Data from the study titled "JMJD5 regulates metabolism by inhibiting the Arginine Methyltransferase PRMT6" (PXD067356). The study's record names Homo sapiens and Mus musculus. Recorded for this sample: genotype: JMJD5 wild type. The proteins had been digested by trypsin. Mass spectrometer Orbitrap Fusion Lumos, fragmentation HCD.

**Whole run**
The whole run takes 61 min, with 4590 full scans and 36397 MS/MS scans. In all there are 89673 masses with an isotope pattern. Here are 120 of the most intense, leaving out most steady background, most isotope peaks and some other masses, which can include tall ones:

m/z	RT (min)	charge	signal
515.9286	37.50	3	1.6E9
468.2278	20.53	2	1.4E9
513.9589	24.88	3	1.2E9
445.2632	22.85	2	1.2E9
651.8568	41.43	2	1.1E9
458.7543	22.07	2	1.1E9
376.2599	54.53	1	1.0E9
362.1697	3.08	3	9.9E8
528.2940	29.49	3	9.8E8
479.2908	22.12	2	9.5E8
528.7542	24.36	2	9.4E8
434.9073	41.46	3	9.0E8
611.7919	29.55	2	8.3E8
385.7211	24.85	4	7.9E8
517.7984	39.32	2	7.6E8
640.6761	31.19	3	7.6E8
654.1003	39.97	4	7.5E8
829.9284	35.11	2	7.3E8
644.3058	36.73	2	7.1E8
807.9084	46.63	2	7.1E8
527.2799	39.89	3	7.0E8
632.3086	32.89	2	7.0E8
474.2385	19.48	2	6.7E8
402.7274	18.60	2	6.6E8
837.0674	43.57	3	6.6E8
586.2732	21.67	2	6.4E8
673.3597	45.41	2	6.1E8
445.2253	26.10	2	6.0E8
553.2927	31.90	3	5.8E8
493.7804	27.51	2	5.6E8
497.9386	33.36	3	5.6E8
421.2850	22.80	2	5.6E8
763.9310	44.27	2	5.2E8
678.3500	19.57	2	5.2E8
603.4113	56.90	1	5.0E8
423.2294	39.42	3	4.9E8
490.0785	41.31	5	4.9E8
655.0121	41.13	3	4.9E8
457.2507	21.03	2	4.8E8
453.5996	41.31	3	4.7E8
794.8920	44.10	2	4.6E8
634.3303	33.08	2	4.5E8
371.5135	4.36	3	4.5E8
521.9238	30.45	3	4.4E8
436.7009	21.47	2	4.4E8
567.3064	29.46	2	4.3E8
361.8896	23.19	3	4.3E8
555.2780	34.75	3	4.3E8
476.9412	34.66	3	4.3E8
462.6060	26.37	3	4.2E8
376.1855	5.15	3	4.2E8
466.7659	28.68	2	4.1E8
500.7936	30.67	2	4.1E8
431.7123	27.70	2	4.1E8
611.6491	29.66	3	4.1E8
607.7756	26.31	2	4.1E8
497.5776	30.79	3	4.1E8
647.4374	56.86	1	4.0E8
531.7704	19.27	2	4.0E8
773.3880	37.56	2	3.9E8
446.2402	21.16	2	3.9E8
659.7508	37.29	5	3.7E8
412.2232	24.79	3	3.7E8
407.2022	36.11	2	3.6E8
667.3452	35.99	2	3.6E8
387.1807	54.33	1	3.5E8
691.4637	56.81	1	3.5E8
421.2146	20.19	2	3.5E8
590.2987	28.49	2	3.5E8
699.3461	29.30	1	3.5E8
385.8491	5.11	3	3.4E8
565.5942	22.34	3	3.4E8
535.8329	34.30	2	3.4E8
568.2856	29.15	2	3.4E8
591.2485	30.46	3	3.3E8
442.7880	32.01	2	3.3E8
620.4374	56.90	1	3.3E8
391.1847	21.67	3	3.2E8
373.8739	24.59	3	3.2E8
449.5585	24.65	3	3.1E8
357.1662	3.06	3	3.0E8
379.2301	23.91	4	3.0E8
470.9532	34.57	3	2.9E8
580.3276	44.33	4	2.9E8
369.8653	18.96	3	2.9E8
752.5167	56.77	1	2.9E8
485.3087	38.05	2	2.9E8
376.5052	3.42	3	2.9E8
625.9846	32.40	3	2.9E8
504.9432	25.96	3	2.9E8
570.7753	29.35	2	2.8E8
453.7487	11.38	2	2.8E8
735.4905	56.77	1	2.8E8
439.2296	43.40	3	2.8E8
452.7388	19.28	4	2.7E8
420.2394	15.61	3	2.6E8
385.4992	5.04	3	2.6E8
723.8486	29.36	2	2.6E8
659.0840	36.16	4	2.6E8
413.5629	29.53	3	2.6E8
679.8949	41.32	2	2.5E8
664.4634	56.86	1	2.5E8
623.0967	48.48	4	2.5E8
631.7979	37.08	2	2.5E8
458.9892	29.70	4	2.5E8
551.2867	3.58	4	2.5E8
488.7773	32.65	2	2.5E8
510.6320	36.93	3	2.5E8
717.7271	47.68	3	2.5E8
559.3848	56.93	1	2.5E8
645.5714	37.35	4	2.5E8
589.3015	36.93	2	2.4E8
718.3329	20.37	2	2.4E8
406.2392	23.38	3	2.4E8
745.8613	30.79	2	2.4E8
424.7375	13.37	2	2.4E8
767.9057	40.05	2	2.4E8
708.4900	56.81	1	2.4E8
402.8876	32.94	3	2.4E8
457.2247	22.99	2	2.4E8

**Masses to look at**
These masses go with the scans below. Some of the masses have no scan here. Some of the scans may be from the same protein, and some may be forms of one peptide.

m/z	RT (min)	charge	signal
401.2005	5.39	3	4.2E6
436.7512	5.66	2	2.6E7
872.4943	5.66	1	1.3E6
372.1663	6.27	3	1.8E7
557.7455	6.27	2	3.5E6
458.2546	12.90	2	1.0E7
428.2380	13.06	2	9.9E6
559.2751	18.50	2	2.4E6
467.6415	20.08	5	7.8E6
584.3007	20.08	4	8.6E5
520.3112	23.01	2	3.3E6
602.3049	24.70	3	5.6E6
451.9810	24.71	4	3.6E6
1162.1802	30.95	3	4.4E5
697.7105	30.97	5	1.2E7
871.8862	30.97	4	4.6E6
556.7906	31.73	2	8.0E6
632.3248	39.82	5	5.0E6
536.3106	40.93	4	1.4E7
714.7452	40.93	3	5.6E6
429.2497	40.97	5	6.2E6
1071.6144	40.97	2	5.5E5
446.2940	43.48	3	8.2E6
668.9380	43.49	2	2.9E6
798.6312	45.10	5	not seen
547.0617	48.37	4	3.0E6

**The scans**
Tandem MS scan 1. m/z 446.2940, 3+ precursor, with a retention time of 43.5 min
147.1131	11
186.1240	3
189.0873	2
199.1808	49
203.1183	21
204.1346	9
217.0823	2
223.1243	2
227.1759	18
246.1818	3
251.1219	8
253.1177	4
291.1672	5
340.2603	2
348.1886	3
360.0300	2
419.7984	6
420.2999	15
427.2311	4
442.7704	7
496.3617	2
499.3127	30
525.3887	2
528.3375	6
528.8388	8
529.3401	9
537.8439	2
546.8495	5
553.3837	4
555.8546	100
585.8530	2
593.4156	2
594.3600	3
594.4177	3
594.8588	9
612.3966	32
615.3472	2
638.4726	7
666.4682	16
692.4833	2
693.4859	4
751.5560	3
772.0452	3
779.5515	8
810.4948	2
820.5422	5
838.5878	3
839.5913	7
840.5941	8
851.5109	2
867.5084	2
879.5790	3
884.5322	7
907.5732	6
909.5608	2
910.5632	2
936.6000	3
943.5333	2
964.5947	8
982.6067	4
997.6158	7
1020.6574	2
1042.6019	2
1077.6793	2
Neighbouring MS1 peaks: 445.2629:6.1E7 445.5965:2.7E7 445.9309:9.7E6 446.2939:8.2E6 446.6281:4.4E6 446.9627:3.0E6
Likeliest peptide: LLILLRGLPGSGK (prob. 99%)
Protein: NEDD4-binding protein 2-like 2 (N4BP2L2, Q92802)
Marked peaks: 147.1131 (y(1)), 186.1240 (y(2)-H2O), 199.1808 (a(2)), 204.1346 (y(2)), 223.1243 (y(5)++), 227.1759 (b(2)), 291.1672 (y(3)), 340.2603 (b(3)), 348.1886 (y(4)), 427.2311 (y(5)-H2O), 442.7704 (y(9)++), 496.3617 (int(ILLR)), 499.3127 (y(10)++), 546.8495 (y(11)-H2O++), 555.8546 (y(11)++), 612.3966 (y(12)++), 615.3472 (y(7)), 751.5560 (a(7)), 779.5515 (b(7)), 867.5084 (y(9)-NH3), 884.5322 (y(9)), 997.6158 (y(10))

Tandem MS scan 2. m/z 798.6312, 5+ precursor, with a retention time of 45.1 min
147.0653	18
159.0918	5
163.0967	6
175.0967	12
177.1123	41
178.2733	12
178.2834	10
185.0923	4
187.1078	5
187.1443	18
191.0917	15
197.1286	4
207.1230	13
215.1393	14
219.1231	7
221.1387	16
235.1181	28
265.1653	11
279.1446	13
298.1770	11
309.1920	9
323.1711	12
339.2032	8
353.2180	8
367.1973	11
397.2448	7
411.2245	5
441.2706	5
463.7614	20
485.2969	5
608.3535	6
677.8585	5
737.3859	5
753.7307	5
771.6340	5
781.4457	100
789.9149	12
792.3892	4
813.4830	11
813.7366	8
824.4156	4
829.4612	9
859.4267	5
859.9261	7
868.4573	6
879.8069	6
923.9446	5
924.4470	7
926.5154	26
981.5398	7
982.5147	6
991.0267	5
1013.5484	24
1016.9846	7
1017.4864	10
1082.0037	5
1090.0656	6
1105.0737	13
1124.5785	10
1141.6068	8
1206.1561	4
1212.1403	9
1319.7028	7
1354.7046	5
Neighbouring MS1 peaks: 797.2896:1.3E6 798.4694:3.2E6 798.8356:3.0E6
Likeliest peptide: ITTIPVC[+57.0215]YRNLRHLQTITLDNNPLQSPPAQIC[+57.0215]IK with an M+1 precursor (prob. 45%)
Protein: DISP complex protein LRCH3 (LRCH3, Q96II8), if the peptide is right
Marked peaks: 187.1443 (a(2)), 197.1286 (b(2)-H2O), 215.1393 (b(2)), 298.1770 (b(3)-H2O), 339.2032 (int(PLQ)), 463.7614 (y(8)++), 829.4612 (y(7)), 879.8069 (b(22)+++), 926.5154 (y(8)), 1013.5484 (y(9)), 1124.5785 (y(10)-NH3), 1141.6068 (y(10))

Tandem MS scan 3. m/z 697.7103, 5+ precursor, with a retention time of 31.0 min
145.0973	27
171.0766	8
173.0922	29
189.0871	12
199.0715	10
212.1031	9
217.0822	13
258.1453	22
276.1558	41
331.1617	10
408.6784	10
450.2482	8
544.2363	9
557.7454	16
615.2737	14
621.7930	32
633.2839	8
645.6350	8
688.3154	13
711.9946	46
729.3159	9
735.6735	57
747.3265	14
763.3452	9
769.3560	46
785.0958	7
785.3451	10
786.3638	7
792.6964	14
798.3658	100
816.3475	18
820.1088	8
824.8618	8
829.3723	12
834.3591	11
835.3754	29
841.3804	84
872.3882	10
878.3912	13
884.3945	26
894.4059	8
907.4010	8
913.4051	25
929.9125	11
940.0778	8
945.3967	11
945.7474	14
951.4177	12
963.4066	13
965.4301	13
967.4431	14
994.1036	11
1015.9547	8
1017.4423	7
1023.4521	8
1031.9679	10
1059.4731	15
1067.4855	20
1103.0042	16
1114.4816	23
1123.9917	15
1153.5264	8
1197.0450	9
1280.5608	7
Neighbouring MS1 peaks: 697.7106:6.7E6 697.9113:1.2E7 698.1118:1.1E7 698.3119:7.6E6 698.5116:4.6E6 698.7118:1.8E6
Likeliest peptide: ATGTSSGANSEESTAAEFC[+57.0215]RIDKPLC[+57.0215]HSEDEK (prob. 99%)
Protein: Stromal interaction molecule 1 (STIM1, Q13586)
Marked peaks: 145.0973 (a(2)), 171.0766 (int(TS-H2O)), 173.0922 (b(2)), 189.0871 (int(TS)), 199.0715 (int(SE-H2O)), 212.1031 (b(3)-H2O), 217.0822 (int(SE)), 258.1453 (y(2)-H2O), 276.1558 (y(2)), 331.1617 (b(4)), 544.2363 (b(7)-H2O), 557.7454 (y(9)++), 615.2737 (b(8)-H2O), 621.7930 (y(10)++), 633.2839 (b(8)), 688.3154 (y(16)+++), 711.9946 (y(17)+++), 729.3159 (b(9)-H2O), 735.6735 (y(18)+++), 747.3265 (b(9)), 769.3560 (y(19)+++), 798.3658 (y(20)+++), 816.3475 (b(10)-H2O), 834.3591 (b(10)), 841.3804 (y(21)+++), 884.3945 (y(22)+++), 913.4051 (y(23)+++), 945.3967 (b(11)-H2O), 951.4177 (y(24)+++), 963.4066 (b(11)), 967.4431 (y(15)++), 994.1036 (y(26)+++), 1023.4521 (y(16)-NH3++), 1031.9679 (y(16)++), 1067.4855 (y(17)++), 1103.0042 (y(18)++), 1114.4816 (y(9)), 1153.5264 (y(19)++), 1197.0450 (y(20)++)

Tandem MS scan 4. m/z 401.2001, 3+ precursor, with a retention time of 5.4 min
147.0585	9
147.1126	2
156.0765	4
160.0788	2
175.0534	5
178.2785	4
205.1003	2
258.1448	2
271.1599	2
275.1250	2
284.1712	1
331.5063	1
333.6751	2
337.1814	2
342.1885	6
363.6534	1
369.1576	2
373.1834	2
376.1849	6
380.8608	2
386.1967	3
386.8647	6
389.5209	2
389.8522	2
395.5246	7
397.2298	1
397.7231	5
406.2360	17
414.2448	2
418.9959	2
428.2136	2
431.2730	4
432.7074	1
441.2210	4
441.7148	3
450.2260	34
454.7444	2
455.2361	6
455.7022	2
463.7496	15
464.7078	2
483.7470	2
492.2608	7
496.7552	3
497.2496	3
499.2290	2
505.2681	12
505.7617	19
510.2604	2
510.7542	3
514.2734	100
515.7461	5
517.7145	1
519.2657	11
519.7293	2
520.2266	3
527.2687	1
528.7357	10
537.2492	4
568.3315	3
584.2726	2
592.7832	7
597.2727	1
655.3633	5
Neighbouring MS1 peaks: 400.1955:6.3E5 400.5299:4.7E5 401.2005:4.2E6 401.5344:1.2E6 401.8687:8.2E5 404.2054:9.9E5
Likeliest peptide: [+43.0058]-MTDRSHRQK (prob. 90%)
Protein: Stromal interaction molecule 1 (STIM1, Q13586)
Marked peaks: 147.0585 (a(1)), 147.1126 (y(1)), 175.0534 (b(1)), 258.1448 (y(2)-NH3), 271.1599 (y(6)+++), 373.1834 (int(TDR)), 395.5246 (precursor-NH3+++), 397.2298 (y(6)-H2O++), 397.7231 (y(6)-NH3++), 406.2360 (y(6)++), 414.2448 (y(3)-NH3), 431.2730 (y(3)), 454.7444 (y(7)-H2O++), 455.2361 (y(7)-NH3++), 455.7022 (b(7)-NH3++), 463.7496 (y(7)++), 505.2681 (y(8)-H2O++), 505.7617 (y(8)-NH3++), 514.2734 (y(8)++), 519.7293 (b(8)-NH3++), 520.2266 (b(8)-NH3++ 13C), 568.3315 (y(4)), 655.3633 (y(5))

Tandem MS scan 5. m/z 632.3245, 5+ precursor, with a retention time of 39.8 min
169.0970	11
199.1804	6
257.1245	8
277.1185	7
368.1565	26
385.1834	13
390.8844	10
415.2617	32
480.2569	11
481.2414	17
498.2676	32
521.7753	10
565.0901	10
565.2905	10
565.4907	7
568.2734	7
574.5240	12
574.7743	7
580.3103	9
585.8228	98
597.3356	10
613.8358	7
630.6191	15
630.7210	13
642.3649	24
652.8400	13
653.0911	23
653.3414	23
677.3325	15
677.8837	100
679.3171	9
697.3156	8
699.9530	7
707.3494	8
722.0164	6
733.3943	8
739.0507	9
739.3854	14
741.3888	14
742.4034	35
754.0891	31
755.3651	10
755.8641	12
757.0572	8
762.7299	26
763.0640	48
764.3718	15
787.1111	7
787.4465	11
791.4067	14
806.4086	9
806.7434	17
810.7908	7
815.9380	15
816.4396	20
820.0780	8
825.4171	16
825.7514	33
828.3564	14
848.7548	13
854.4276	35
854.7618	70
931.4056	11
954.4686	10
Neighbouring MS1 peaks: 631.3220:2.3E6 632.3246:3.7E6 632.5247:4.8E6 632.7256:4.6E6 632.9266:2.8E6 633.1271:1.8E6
Likeliest peptide: QQQLVSGMAERNANFEALPEDWRARLK (prob. 99%)
Protein: Formin-binding protein 4 (FNBP4, Q8N3X1)
Marked peaks: 257.1245 (b(2)), 277.1185 (int(FE)), 368.1565 (b(3)-NH3), 385.1834 (b(3)), 390.8844 (y(9)+++), 415.2617 (y(6)++), 480.2569 (b(4)-H2O), 481.2414 (b(4)-NH3), 498.2676 (b(4)), 580.3103 (b(5)-NH3), 585.8228 (y(9)++), 597.3356 (b(5)), 642.3649 (y(10)++), 677.8837 (y(11)++), 707.3494 (b(13)++), 733.3943 (y(12)-H2O++), 739.0507 (y(18)+++), 739.3854 (y(18)+++ 13C), 741.3888 (b(7)), 742.4034 (y(12)++), 755.3651 (b(14)-H2O++), 755.8641 (b(14)-NH3++), 762.7299 (y(19)+++), 763.0640 (y(19)+++ 13C), 764.3718 (b(14)++), 806.4086 (y(20)+++), 806.7434 (y(20)+++ 13C), 815.9380 (y(13)++), 816.4396 (y(13)++ 13C), 825.4171 (y(21)+++), 825.7514 (y(21)+++ 13C), 854.4276 (y(22)+++), 854.7618 (y(22)+++ 13C)

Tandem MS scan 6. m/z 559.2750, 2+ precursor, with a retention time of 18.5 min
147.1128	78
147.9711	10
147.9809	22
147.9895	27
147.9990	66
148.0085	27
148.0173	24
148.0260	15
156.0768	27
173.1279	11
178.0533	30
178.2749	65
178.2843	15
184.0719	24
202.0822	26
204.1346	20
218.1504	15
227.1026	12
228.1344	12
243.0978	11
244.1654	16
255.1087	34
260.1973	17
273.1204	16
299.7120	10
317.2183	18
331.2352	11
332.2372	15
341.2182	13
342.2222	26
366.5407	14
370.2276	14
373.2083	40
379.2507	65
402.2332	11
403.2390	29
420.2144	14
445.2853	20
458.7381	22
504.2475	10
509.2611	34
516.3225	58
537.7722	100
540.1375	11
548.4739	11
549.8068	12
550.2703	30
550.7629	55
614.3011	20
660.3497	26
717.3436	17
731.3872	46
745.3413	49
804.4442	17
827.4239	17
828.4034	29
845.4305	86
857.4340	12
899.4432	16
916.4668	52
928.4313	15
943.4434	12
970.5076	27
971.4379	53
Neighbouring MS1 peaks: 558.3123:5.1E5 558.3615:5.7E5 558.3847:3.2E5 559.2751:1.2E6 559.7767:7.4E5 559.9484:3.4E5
Likeliest peptide: [+43.0058]-GTANARMPEK (prob. 85%)
Protein: Large ribosomal subunit protein eL19 (RPL19, P84098)
Marked peaks: 147.1128 (y(1)), 184.0719 (b(2)-H2O), 202.0822 (b(2)), 227.1026 (int(PE)), 255.1087 (b(3)-H2O), 273.1204 (b(3)), 373.2083 (y(3)), 458.7381 (y(8)++), 504.2475 (y(4)), 509.2611 (y(9)++), 550.2703 (precursor-H2O++), 550.7629 (precursor-NH3++), 614.3011 (b(6)), 660.3497 (y(5)), 717.3436 (a(7)), 731.3872 (y(6)), 745.3413 (b(7)), 827.4239 (y(7)-H2O), 828.4034 (y(7)-NH3), 845.4305 (y(7)), 899.4432 (y(8)-NH3), 916.4668 (y(8)), 943.4434 (a(9)), 971.4379 (b(9))

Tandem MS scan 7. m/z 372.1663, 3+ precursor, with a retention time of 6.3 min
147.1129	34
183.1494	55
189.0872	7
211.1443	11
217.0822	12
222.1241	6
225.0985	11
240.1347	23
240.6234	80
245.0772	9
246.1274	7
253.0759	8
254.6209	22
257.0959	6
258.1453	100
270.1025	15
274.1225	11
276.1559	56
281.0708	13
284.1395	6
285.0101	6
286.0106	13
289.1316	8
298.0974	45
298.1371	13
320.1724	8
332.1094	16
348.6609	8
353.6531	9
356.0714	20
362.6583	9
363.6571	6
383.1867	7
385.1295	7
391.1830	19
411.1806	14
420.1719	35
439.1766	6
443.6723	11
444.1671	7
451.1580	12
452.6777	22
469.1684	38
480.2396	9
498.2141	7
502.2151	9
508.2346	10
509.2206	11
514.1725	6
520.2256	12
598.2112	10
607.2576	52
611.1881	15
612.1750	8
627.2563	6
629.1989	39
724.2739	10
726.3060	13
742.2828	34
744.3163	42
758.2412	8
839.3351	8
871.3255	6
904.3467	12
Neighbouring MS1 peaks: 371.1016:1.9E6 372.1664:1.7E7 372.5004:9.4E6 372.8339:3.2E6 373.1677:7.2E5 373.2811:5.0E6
Likeliest peptide: PLC[+57.0215]HSEDEK (prob. 99%)
Protein: Stromal interaction molecule 1 (STIM1, Q13586)
Marked peaks: 147.1129 (y(1)), 183.1494 (a(2)), 189.0872 (int(SE-CO)), 211.1443 (b(2)), 217.0822 (int(SE)), 225.0985 (int(HS)), 245.0772 (int(ED)), 246.1274 (int(LC[+57.0215]-CO)), 254.6209 (b(4)++), 258.1453 (y(2)-H2O), 270.1025 (int(C[+57.0215]H-CO)), 274.1225 (int(LC[+57.0215])), 276.1559 (y(2)), 289.1316 (b(5)-H2O++), 298.0974 (int(C[+57.0215]H)), 298.1371 (b(5)++), 332.1094 (int(SED)), 353.6531 (b(6)-H2O++), 362.6583 (b(6)++), 363.6571 (y(6)-H2O++), 385.1295 (int(C[+57.0215]HS)), 391.1830 (y(3)), 411.1806 (int(LC[+57.0215]H)), 420.1719 (b(7)++), 443.6723 (y(7)-H2O++), 444.1671 (y(7)-NH3++), 452.6777 (y(7)++), 469.1684 (int(HSED)), 480.2396 (a(4)), 498.2141 (int(LC[+57.0215]HS)), 502.2151 (y(4)-H2O), 508.2346 (b(4)), 509.2206 (y(8)++), 514.1725 (int(C[+57.0215]HSE)), 520.2256 (y(4)), 607.2576 (y(5)), 726.3060 (y(6)-H2O), 744.3163 (y(6)), 839.3351 (b(7)), 904.3467 (y(7))

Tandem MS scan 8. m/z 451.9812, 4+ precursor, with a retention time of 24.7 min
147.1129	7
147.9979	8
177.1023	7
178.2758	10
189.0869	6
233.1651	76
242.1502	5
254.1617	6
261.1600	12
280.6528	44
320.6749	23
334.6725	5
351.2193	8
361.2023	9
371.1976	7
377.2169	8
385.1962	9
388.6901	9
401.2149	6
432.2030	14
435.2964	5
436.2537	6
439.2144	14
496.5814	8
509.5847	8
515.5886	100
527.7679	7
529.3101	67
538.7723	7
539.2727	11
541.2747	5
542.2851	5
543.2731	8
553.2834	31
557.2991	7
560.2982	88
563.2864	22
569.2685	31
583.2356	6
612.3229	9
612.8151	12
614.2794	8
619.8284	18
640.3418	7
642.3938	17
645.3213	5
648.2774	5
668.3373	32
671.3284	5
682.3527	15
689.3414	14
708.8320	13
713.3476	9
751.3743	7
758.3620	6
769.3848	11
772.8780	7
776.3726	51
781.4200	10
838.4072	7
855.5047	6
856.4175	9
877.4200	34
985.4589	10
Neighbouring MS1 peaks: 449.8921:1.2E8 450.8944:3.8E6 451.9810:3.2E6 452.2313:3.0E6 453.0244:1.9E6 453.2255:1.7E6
Likeliest peptide: FLGPREEVTSEPRC[+57.0215]K (prob. 99%)
Protein: NEDD4-binding protein 2-like 2 (N4BP2L2, Q92802)
Marked peaks: 147.1129 (y(1)), 189.0869 (int(TS)), 233.1651 (a(2)), 254.1617 (int(PR)), 261.1600 (b(2)), 280.6528 (y(4)++), 388.6901 (y(6)++), 439.2144 (y(7)++), 496.5814 (y(12)+++), 515.5886 (y(13)+++), 542.2851 (y(4)-H2O), 543.2731 (y(4)-NH3), 553.2834 (y(14)+++), 560.2982 (y(4)), 671.3284 (y(5)-H2O), 689.3414 (y(5)), 758.3620 (y(6)-H2O), 772.8780 (y(13)++), 776.3726 (y(6)), 877.4200 (y(7))

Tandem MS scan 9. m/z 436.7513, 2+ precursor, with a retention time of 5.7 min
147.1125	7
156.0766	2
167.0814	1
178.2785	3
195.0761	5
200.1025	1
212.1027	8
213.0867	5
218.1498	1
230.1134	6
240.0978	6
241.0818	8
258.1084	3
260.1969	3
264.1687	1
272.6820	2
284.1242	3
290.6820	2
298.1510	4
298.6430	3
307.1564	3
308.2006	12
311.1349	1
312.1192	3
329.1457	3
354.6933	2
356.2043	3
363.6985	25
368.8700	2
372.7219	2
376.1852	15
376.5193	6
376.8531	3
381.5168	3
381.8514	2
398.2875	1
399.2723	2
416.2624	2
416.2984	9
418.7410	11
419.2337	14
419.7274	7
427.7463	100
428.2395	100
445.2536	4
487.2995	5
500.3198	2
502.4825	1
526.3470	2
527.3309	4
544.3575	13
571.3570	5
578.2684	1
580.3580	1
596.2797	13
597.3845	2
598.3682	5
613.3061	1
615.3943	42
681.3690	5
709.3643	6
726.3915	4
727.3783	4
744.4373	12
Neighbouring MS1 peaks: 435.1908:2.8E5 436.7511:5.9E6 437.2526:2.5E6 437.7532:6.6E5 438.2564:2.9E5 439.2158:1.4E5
Likeliest peptide: QEAQRLK (prob. 99%)
Protein: Stromal interaction molecule 1 (STIM1, Q13586) (or a close relative)
Marked peaks: 147.1125 (y(1)), 200.1025 (int(AQ)), 230.1134 (a(2)), 240.0978 (b(2)-H2O), 241.0818 (b(2)-NH3), 258.1084 (b(2)), 260.1969 (y(2)), 264.1687 (y(4)-NH3++), 272.6820 (y(4)++), 298.1510 (b(5)-H2O++), 298.6430 (b(5)-NH3++), 307.1564 (b(5)++), 308.2006 (y(5)++), 311.1349 (b(3)-H2O), 312.1192 (b(3)-NH3), 329.1457 (b(3)), 354.6933 (b(6)-H2O++), 356.2043 (int(AQR)), 363.6985 (b(6)++), 372.7219 (y(6)++), 398.2875 (y(3)-H2O), 399.2723 (y(3)-NH3), 416.2984 (y(3)), 427.7463 (precursor-H2O++), 428.2395 (precursor-NH3++), 526.3470 (y(4)-H2O), 527.3309 (y(4)-NH3), 544.3575 (y(4)), 596.2797 (b(5)-NH3), 598.3682 (y(5)-NH3), 613.3061 (b(5)), 615.3943 (y(5)), 709.3643 (b(6)-NH3), 726.3915 (b(6)), 744.4373 (y(6))

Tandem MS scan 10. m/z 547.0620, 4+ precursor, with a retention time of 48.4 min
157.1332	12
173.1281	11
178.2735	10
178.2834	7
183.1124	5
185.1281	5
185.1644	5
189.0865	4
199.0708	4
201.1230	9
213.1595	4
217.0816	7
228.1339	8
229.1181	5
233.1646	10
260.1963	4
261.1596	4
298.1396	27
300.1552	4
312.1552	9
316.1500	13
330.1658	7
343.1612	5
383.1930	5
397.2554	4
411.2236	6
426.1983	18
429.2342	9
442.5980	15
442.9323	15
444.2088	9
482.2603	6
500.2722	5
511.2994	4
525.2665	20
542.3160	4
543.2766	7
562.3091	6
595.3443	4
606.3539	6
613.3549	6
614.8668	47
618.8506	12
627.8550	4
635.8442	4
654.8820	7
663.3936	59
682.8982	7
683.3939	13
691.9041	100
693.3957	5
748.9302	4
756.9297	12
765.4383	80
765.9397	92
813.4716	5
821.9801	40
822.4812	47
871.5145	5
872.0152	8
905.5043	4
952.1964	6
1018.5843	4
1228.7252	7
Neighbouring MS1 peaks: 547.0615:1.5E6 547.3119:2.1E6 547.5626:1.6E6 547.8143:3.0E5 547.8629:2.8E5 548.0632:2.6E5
Likeliest peptide: [+43.0058]-ALDTVLFGPPLLTRHNHLK (prob. 70%)
Protein: Stromal interaction molecule 1 (STIM1, Q13586), if the peptide is right
Marked peaks: 173.1281 (int(TV-CO)), 183.1124 (int(TV-H2O)), 185.1644 (int(VL-CO)), 189.0865 (int(DT-CO)), 199.0708 (int(DT-H2O)), 201.1230 (int(TV)), 213.1595 (int(VL)), 217.0816 (int(DT)), 228.1339 (b(2)), 229.1181 (int(LD)), 233.1646 (int(LF-CO)), 260.1963 (y(2)), 261.1596 (int(LF)), 298.1396 (int(DTV-H2O)), 312.1552 (int(LDT-H2O)), 316.1500 (int(DTV)), 330.1658 (int(LDT)), 343.1612 (b(3)), 397.2554 (y(3)), 426.1983 (b(4)-H2O), 429.2342 (int(LDTV)), 442.5980 (y(11)+++), 442.9323 (y(11)+++ 13C), 444.2088 (b(4)), 511.2994 (y(4)), 525.2665 (b(5)-H2O), 543.2766 (b(5)), 606.3539 (y(10)-NH3++), 614.8668 (y(10)++), 654.8820 (y(11)-NH3++), 663.3936 (y(11)++), 682.8982 (y(12)-H2O++), 683.3939 (y(12)-NH3++), 691.9041 (y(12)++), 756.9297 (y(13)-NH3++), 765.4383 (y(13)++), 765.9397 (y(13)++ 13C), 813.4716 (y(14)-NH3++), 821.9801 (y(14)++), 822.4812 (y(14)++ 13C), 871.5145 (y(15)++), 872.0152 (y(15)++ 13C), 905.5043 (y(7)), 1018.5843 (y(8)), 1228.7252 (y(10))

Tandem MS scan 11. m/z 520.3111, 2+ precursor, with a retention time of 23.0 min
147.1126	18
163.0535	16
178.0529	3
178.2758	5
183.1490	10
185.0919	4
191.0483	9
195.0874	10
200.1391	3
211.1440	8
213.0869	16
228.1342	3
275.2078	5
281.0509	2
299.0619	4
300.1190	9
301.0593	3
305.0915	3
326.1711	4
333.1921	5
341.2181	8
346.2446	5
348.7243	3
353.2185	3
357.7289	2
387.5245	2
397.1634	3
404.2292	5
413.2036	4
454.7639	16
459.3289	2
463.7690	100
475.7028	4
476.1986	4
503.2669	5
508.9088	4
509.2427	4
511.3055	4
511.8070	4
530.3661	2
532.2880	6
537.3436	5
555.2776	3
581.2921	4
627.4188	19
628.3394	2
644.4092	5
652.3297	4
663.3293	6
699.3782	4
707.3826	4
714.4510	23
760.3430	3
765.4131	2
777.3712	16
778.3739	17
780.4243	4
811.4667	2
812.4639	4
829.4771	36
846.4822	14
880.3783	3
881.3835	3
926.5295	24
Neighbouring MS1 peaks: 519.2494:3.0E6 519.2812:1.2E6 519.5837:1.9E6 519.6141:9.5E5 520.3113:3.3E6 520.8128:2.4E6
Likeliest peptide: LPDSPALAKK (prob. 99%)
Protein: Stromal interaction molecule 1 (STIM1, Q13586)
Marked peaks: 147.1126 (y(1)), 183.1490 (a(2)), 185.0919 (int(SP)), 200.1391 (int(AK)), 211.1440 (b(2)), 213.0869 (int(PD)), 275.2078 (y(2)), 300.1190 (int(PDS)), 326.1711 (b(3)), 346.2446 (y(3)), 348.7243 (y(7)-H2O++), 353.2185 (int(PALA)), 357.7289 (y(7)++), 413.2036 (b(4)), 454.7639 (y(9)-H2O++), 459.3289 (y(4)), 463.7690 (y(9)++), 511.3055 (precursor-H2O++), 511.8070 (precursor-H2O++ 13C), 530.3661 (y(5)), 581.2921 (b(6)), 627.4188 (y(6)), 714.4510 (y(7)), 765.4131 (b(8)), 811.4667 (y(8)-H2O), 829.4771 (y(8)), 926.5295 (y(9))

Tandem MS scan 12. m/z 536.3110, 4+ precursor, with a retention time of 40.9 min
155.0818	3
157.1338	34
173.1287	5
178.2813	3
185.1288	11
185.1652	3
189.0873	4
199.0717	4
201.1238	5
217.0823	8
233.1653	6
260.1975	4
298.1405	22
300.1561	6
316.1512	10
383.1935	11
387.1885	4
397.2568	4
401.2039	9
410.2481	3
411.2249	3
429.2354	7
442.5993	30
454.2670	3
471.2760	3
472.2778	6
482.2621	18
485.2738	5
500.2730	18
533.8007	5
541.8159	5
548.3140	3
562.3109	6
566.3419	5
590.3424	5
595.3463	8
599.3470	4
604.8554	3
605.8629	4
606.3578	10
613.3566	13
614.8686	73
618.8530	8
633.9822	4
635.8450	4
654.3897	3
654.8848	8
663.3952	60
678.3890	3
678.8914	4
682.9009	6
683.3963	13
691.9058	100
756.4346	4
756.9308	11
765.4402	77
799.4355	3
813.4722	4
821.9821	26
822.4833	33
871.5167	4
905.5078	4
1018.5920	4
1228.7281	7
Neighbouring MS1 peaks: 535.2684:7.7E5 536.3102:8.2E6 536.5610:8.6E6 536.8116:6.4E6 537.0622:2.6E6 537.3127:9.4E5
Likeliest peptide: ALDTVLFGPPLLTRHNHLK (prob. 99%)
Protein: Stromal interaction molecule 1 (STIM1, Q13586)
Marked peaks: 155.0818 (int(GP)), 157.1338 (a(2)), 173.1287 (int(TV-CO)), 185.1288 (b(2)), 189.0873 (int(DT-CO)), 199.0717 (int(DT-H2O)), 201.1238 (int(TV)), 217.0823 (int(DT)), 260.1975 (y(2)), 298.1405 (int(DTV-H2O)), 300.1561 (b(3)), 316.1512 (int(DTV)), 383.1935 (b(4)-H2O), 397.2568 (y(3)), 401.2039 (b(4)), 410.2481 (y(10)+++), 429.2354 (int(LDTV)), 442.5993 (y(11)+++), 472.2778 (a(5)), 482.2621 (b(5)-H2O), 500.2730 (b(5)), 566.3419 (y(9)++), 595.3463 (b(6)-H2O), 605.8629 (y(10)-H2O++), 606.3578 (y(10)-NH3++), 613.3566 (b(6)), 614.8686 (y(10)++), 654.3897 (y(11)-H2O++), 654.8848 (y(11)-NH3++), 663.3952 (y(11)++), 682.9009 (y(12)-H2O++), 683.3963 (y(12)-NH3++), 691.9058 (y(12)++), 756.4346 (y(13)-H2O++), 756.9308 (y(13)-NH3++), 765.4402 (y(13)++), 799.4355 (b(8)-H2O), 813.4722 (y(14)-NH3++), 821.9821 (y(14)++), 822.4833 (y(14)++ 13C), 871.5167 (y(15)++), 905.5078 (y(7)), 1018.5920 (y(8)), 1228.7281 (y(10))

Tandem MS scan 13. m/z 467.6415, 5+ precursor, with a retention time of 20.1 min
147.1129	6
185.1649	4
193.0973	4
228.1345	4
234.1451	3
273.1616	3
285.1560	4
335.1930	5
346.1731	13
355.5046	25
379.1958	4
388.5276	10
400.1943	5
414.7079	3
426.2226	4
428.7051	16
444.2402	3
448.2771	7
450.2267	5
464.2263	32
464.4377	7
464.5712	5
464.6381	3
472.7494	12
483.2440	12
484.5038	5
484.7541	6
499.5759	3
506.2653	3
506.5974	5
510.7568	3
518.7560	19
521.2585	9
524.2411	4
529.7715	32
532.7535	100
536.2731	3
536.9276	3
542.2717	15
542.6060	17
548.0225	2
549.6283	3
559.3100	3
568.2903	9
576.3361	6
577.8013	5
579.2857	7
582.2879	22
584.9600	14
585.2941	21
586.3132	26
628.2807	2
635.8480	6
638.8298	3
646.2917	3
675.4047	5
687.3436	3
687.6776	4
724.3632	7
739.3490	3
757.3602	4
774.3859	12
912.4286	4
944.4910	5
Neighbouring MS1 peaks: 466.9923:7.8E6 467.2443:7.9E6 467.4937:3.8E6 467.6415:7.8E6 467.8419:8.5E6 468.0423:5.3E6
Likeliest peptide: RNEGRNEAHVLNGINDRGGQK (prob. 99%)
Protein: NEDD4-binding protein 2-like 2 (N4BP2L2, Q92802)
Marked peaks: 147.1129 (y(1)), 228.1345 (int(LN)), 273.1616 (y(5)++), 285.1560 (int(LNG)), 355.5046 (b(9)+++), 388.5276 (b(10)+++), 400.1943 (b(3)), 426.2226 (b(11)+++), 428.7051 (b(7)++), 444.2402 (y(8)++), 464.2263 (b(8)++), 472.7494 (y(9)++), 483.2440 (b(13)+++), 521.2585 (y(10)-NH3++), 524.2411 (b(9)-NH3++), 529.7715 (y(10)++), 532.7535 (b(9)++), 577.8013 (y(11)-NH3++), 582.2879 (b(10)++), 586.3132 (y(11)++), 635.8480 (y(12)++), 638.8298 (b(11)++), 687.3436 (b(19)+++), 687.6776 (b(19)+++ 13C), 724.3632 (b(13)++), 757.3602 (y(7)-NH3), 774.3859 (y(7)), 944.4910 (y(9))

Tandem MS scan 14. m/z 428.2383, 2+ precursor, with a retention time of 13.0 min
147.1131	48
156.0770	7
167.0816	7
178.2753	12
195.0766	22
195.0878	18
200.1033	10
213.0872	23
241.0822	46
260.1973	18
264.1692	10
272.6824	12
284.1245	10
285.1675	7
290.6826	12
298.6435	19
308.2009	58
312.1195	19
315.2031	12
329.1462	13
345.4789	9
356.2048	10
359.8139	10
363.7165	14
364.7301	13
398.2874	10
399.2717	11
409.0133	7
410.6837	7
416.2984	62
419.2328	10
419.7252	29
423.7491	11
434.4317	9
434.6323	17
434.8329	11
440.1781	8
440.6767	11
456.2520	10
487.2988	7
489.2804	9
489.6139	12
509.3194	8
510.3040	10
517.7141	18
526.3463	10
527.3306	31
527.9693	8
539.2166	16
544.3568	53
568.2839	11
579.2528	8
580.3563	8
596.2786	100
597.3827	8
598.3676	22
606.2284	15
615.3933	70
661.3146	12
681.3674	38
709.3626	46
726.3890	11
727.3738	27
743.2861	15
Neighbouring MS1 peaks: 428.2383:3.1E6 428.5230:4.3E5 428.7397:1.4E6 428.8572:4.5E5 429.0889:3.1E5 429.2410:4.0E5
Relative to scan 9, this peptide measures about 17.03 Da lighter. Recurring here: scan 9's y(1), y(2), y(3), y(4), y(4)++, y(5) and y(5)++. Moved by the same mass, divided by the ion's charge: scan 9's b(2) to 241.0822, b(3) to 312.1195, b(5) to 596.2786, b(5)++ to 298.6435, b(6) to 709.3626.
Likeliest peptide: [-17.0265]-QEAQRLK (prob. 99%)
Protein: Stromal interaction molecule 1 (STIM1, Q13586) (or a close relative)
Marked peaks: 147.1131 (y(1)), 200.1033 (int(AQ)), 213.0872 (a(2)), 241.0822 (b(2)), 260.1973 (y(2)), 264.1692 (y(4)-NH3++), 272.6824 (y(4)++), 284.1245 (a(3)), 285.1675 (int(QR)), 298.6435 (b(5)++), 308.2009 (y(5)++), 312.1195 (b(3)), 329.1462 (int(EAQ)), 356.2048 (int(AQR)), 363.7165 (y(6)-H2O++), 398.2874 (y(3)-H2O), 399.2717 (y(3)-NH3), 416.2984 (y(3)), 419.2328 (precursor-H2O++), 419.7252 (precursor-NH3++), 440.1781 (b(4)), 526.3463 (y(4)-H2O), 527.3306 (y(4)-NH3), 544.3568 (y(4)), 568.2839 (a(5)), 579.2528 (b(5)-NH3), 596.2786 (b(5)), 598.3676 (y(5)-NH3), 615.3933 (y(5)), 681.3674 (a(6)), 709.3626 (b(6))

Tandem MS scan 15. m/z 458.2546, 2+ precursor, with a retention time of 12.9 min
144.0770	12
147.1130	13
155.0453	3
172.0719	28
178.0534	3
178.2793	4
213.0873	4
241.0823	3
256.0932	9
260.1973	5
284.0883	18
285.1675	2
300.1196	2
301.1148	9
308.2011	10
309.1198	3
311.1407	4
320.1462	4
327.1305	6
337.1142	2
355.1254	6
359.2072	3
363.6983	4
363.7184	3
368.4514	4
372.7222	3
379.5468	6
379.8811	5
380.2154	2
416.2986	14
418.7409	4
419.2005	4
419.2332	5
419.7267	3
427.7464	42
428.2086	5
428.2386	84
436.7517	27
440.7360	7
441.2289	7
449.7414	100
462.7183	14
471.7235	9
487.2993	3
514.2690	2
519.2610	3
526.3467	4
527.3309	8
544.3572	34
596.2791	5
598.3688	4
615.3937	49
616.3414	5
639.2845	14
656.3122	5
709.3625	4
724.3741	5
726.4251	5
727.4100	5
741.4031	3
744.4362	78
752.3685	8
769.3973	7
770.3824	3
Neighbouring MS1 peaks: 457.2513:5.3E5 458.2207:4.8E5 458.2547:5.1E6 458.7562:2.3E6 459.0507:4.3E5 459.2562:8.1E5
Relative to scan 9, this peptide measures about 43.01 Da heavier. Recurring here: that scan's y(1), y(2), y(3), y(4), y(5), y(5)++, y(6) and y(6)++. Moved by the same mass: that scan's b(2) to 301.1148, b(5) to 656.3122, b(6) to 769.3973.
Likeliest peptide: [+43.0058]-QEAQRLK (prob. 75%)
Protein: Stromal interaction molecule 1 (STIM1, Q13586) (or a close relative), if the peptide is right
Marked peaks: 144.0770 (a(1)), 147.1130 (y(1)), 172.0719 (b(1)), 260.1973 (y(2)), 284.0883 (b(2)-NH3), 285.1675 (int(QR)), 301.1148 (b(2)), 308.2011 (y(5)++), 320.1462 (b(5)-NH3++), 355.1254 (b(3)-NH3), 363.7184 (y(6)-H2O++), 372.7222 (y(6)++), 416.2986 (y(3)), 449.7414 (precursor-NH3++), 526.3467 (y(4)-H2O), 527.3309 (y(4)-NH3), 544.3572 (y(4)), 598.3688 (y(5)-NH3), 615.3937 (y(5)), 639.2845 (b(5)-NH3), 656.3122 (b(5)), 726.4251 (y(6)-H2O), 727.4100 (y(6)-NH3), 741.4031 (a(6)), 744.4362 (y(6)), 752.3685 (b(6)-NH3), 769.3973 (b(6))

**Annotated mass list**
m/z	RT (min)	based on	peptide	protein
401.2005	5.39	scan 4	[+43.0058]-MTDRSHRQK	STIM1
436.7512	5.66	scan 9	QEAQRLK	STIM1 (or a close relative)
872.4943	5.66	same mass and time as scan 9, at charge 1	QEAQRLK	STIM1 (or a close relative)
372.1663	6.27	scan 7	PLC[+57.0215]HSEDEK	STIM1
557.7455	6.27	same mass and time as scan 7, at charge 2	PLC[+57.0215]HSEDEK	STIM1
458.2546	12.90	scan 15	[+43.0058]-QEAQRLK (uncertain)	STIM1 (or a close relative), if the peptide is right
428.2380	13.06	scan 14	[-17.0265]-QEAQRLK	STIM1 (or a close relative)
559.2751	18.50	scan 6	[+43.0058]-GTANARMPEK	RPL19
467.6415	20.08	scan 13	RNEGRNEAHVLNGINDRGGQK	N4BP2L2
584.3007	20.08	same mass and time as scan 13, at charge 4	RNEGRNEAHVLNGINDRGGQK	N4BP2L2
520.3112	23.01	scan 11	LPDSPALAKK	STIM1
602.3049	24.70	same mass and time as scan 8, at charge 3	FLGPREEVTSEPRC[+57.0215]K	N4BP2L2
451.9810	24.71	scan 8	FLGPREEVTSEPRC[+57.0215]K	N4BP2L2
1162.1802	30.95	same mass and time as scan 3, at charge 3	ATGTSSGANSEESTAAEFC[+57.0215]RIDKPLC[+57.0215]HSEDEK	STIM1
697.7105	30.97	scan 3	ATGTSSGANSEESTAAEFC[+57.0215]RIDKPLC[+57.0215]HSEDEK	STIM1
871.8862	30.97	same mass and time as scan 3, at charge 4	ATGTSSGANSEESTAAEFC[+57.0215]RIDKPLC[+57.0215]HSEDEK	STIM1
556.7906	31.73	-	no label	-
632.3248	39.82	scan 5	QQQLVSGMAERNANFEALPEDWRARLK	FNBP4
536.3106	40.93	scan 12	ALDTVLFGPPLLTRHNHLK	STIM1
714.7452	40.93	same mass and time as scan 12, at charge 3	ALDTVLFGPPLLTRHNHLK	STIM1
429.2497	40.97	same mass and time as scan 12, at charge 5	ALDTVLFGPPLLTRHNHLK	STIM1
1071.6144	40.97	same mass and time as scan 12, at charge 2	ALDTVLFGPPLLTRHNHLK	STIM1
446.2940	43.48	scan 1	LLILLRGLPGSGK	N4BP2L2
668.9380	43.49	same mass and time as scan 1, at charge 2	LLILLRGLPGSGK	N4BP2L2
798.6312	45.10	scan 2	ITTIPVC[+57.0215]YRNLRHLQTITLDNNPLQSPPAQIC[+57.0215]IK with an M+1 precursor (only a guess)	LRCH3, if the peptide is right
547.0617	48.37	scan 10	[+43.0058]-ALDTVLFGPPLLTRHNHLK (uncertain)	STIM1, if the peptide is right

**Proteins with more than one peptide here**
- Scans 1, 8 and 13: 3 peptides of NEDD4-binding protein 2-like 2 (N4BP2L2, Q92802). These scans cover residues 10-24, 136-156 and 403-415 of its 583 residues.
- Scans 3, 4, 7, 9, 11, 12 and 14: 6 peptides of Stromal interaction molecule 1 (STIM1, Q13586). These scans cover residues 31-62, 181-189, 194-212, 295-301 and 572-581 of its 685 residues. 1 of the peptides could also come from a close relative. Scans 10 and 15 may belong here too.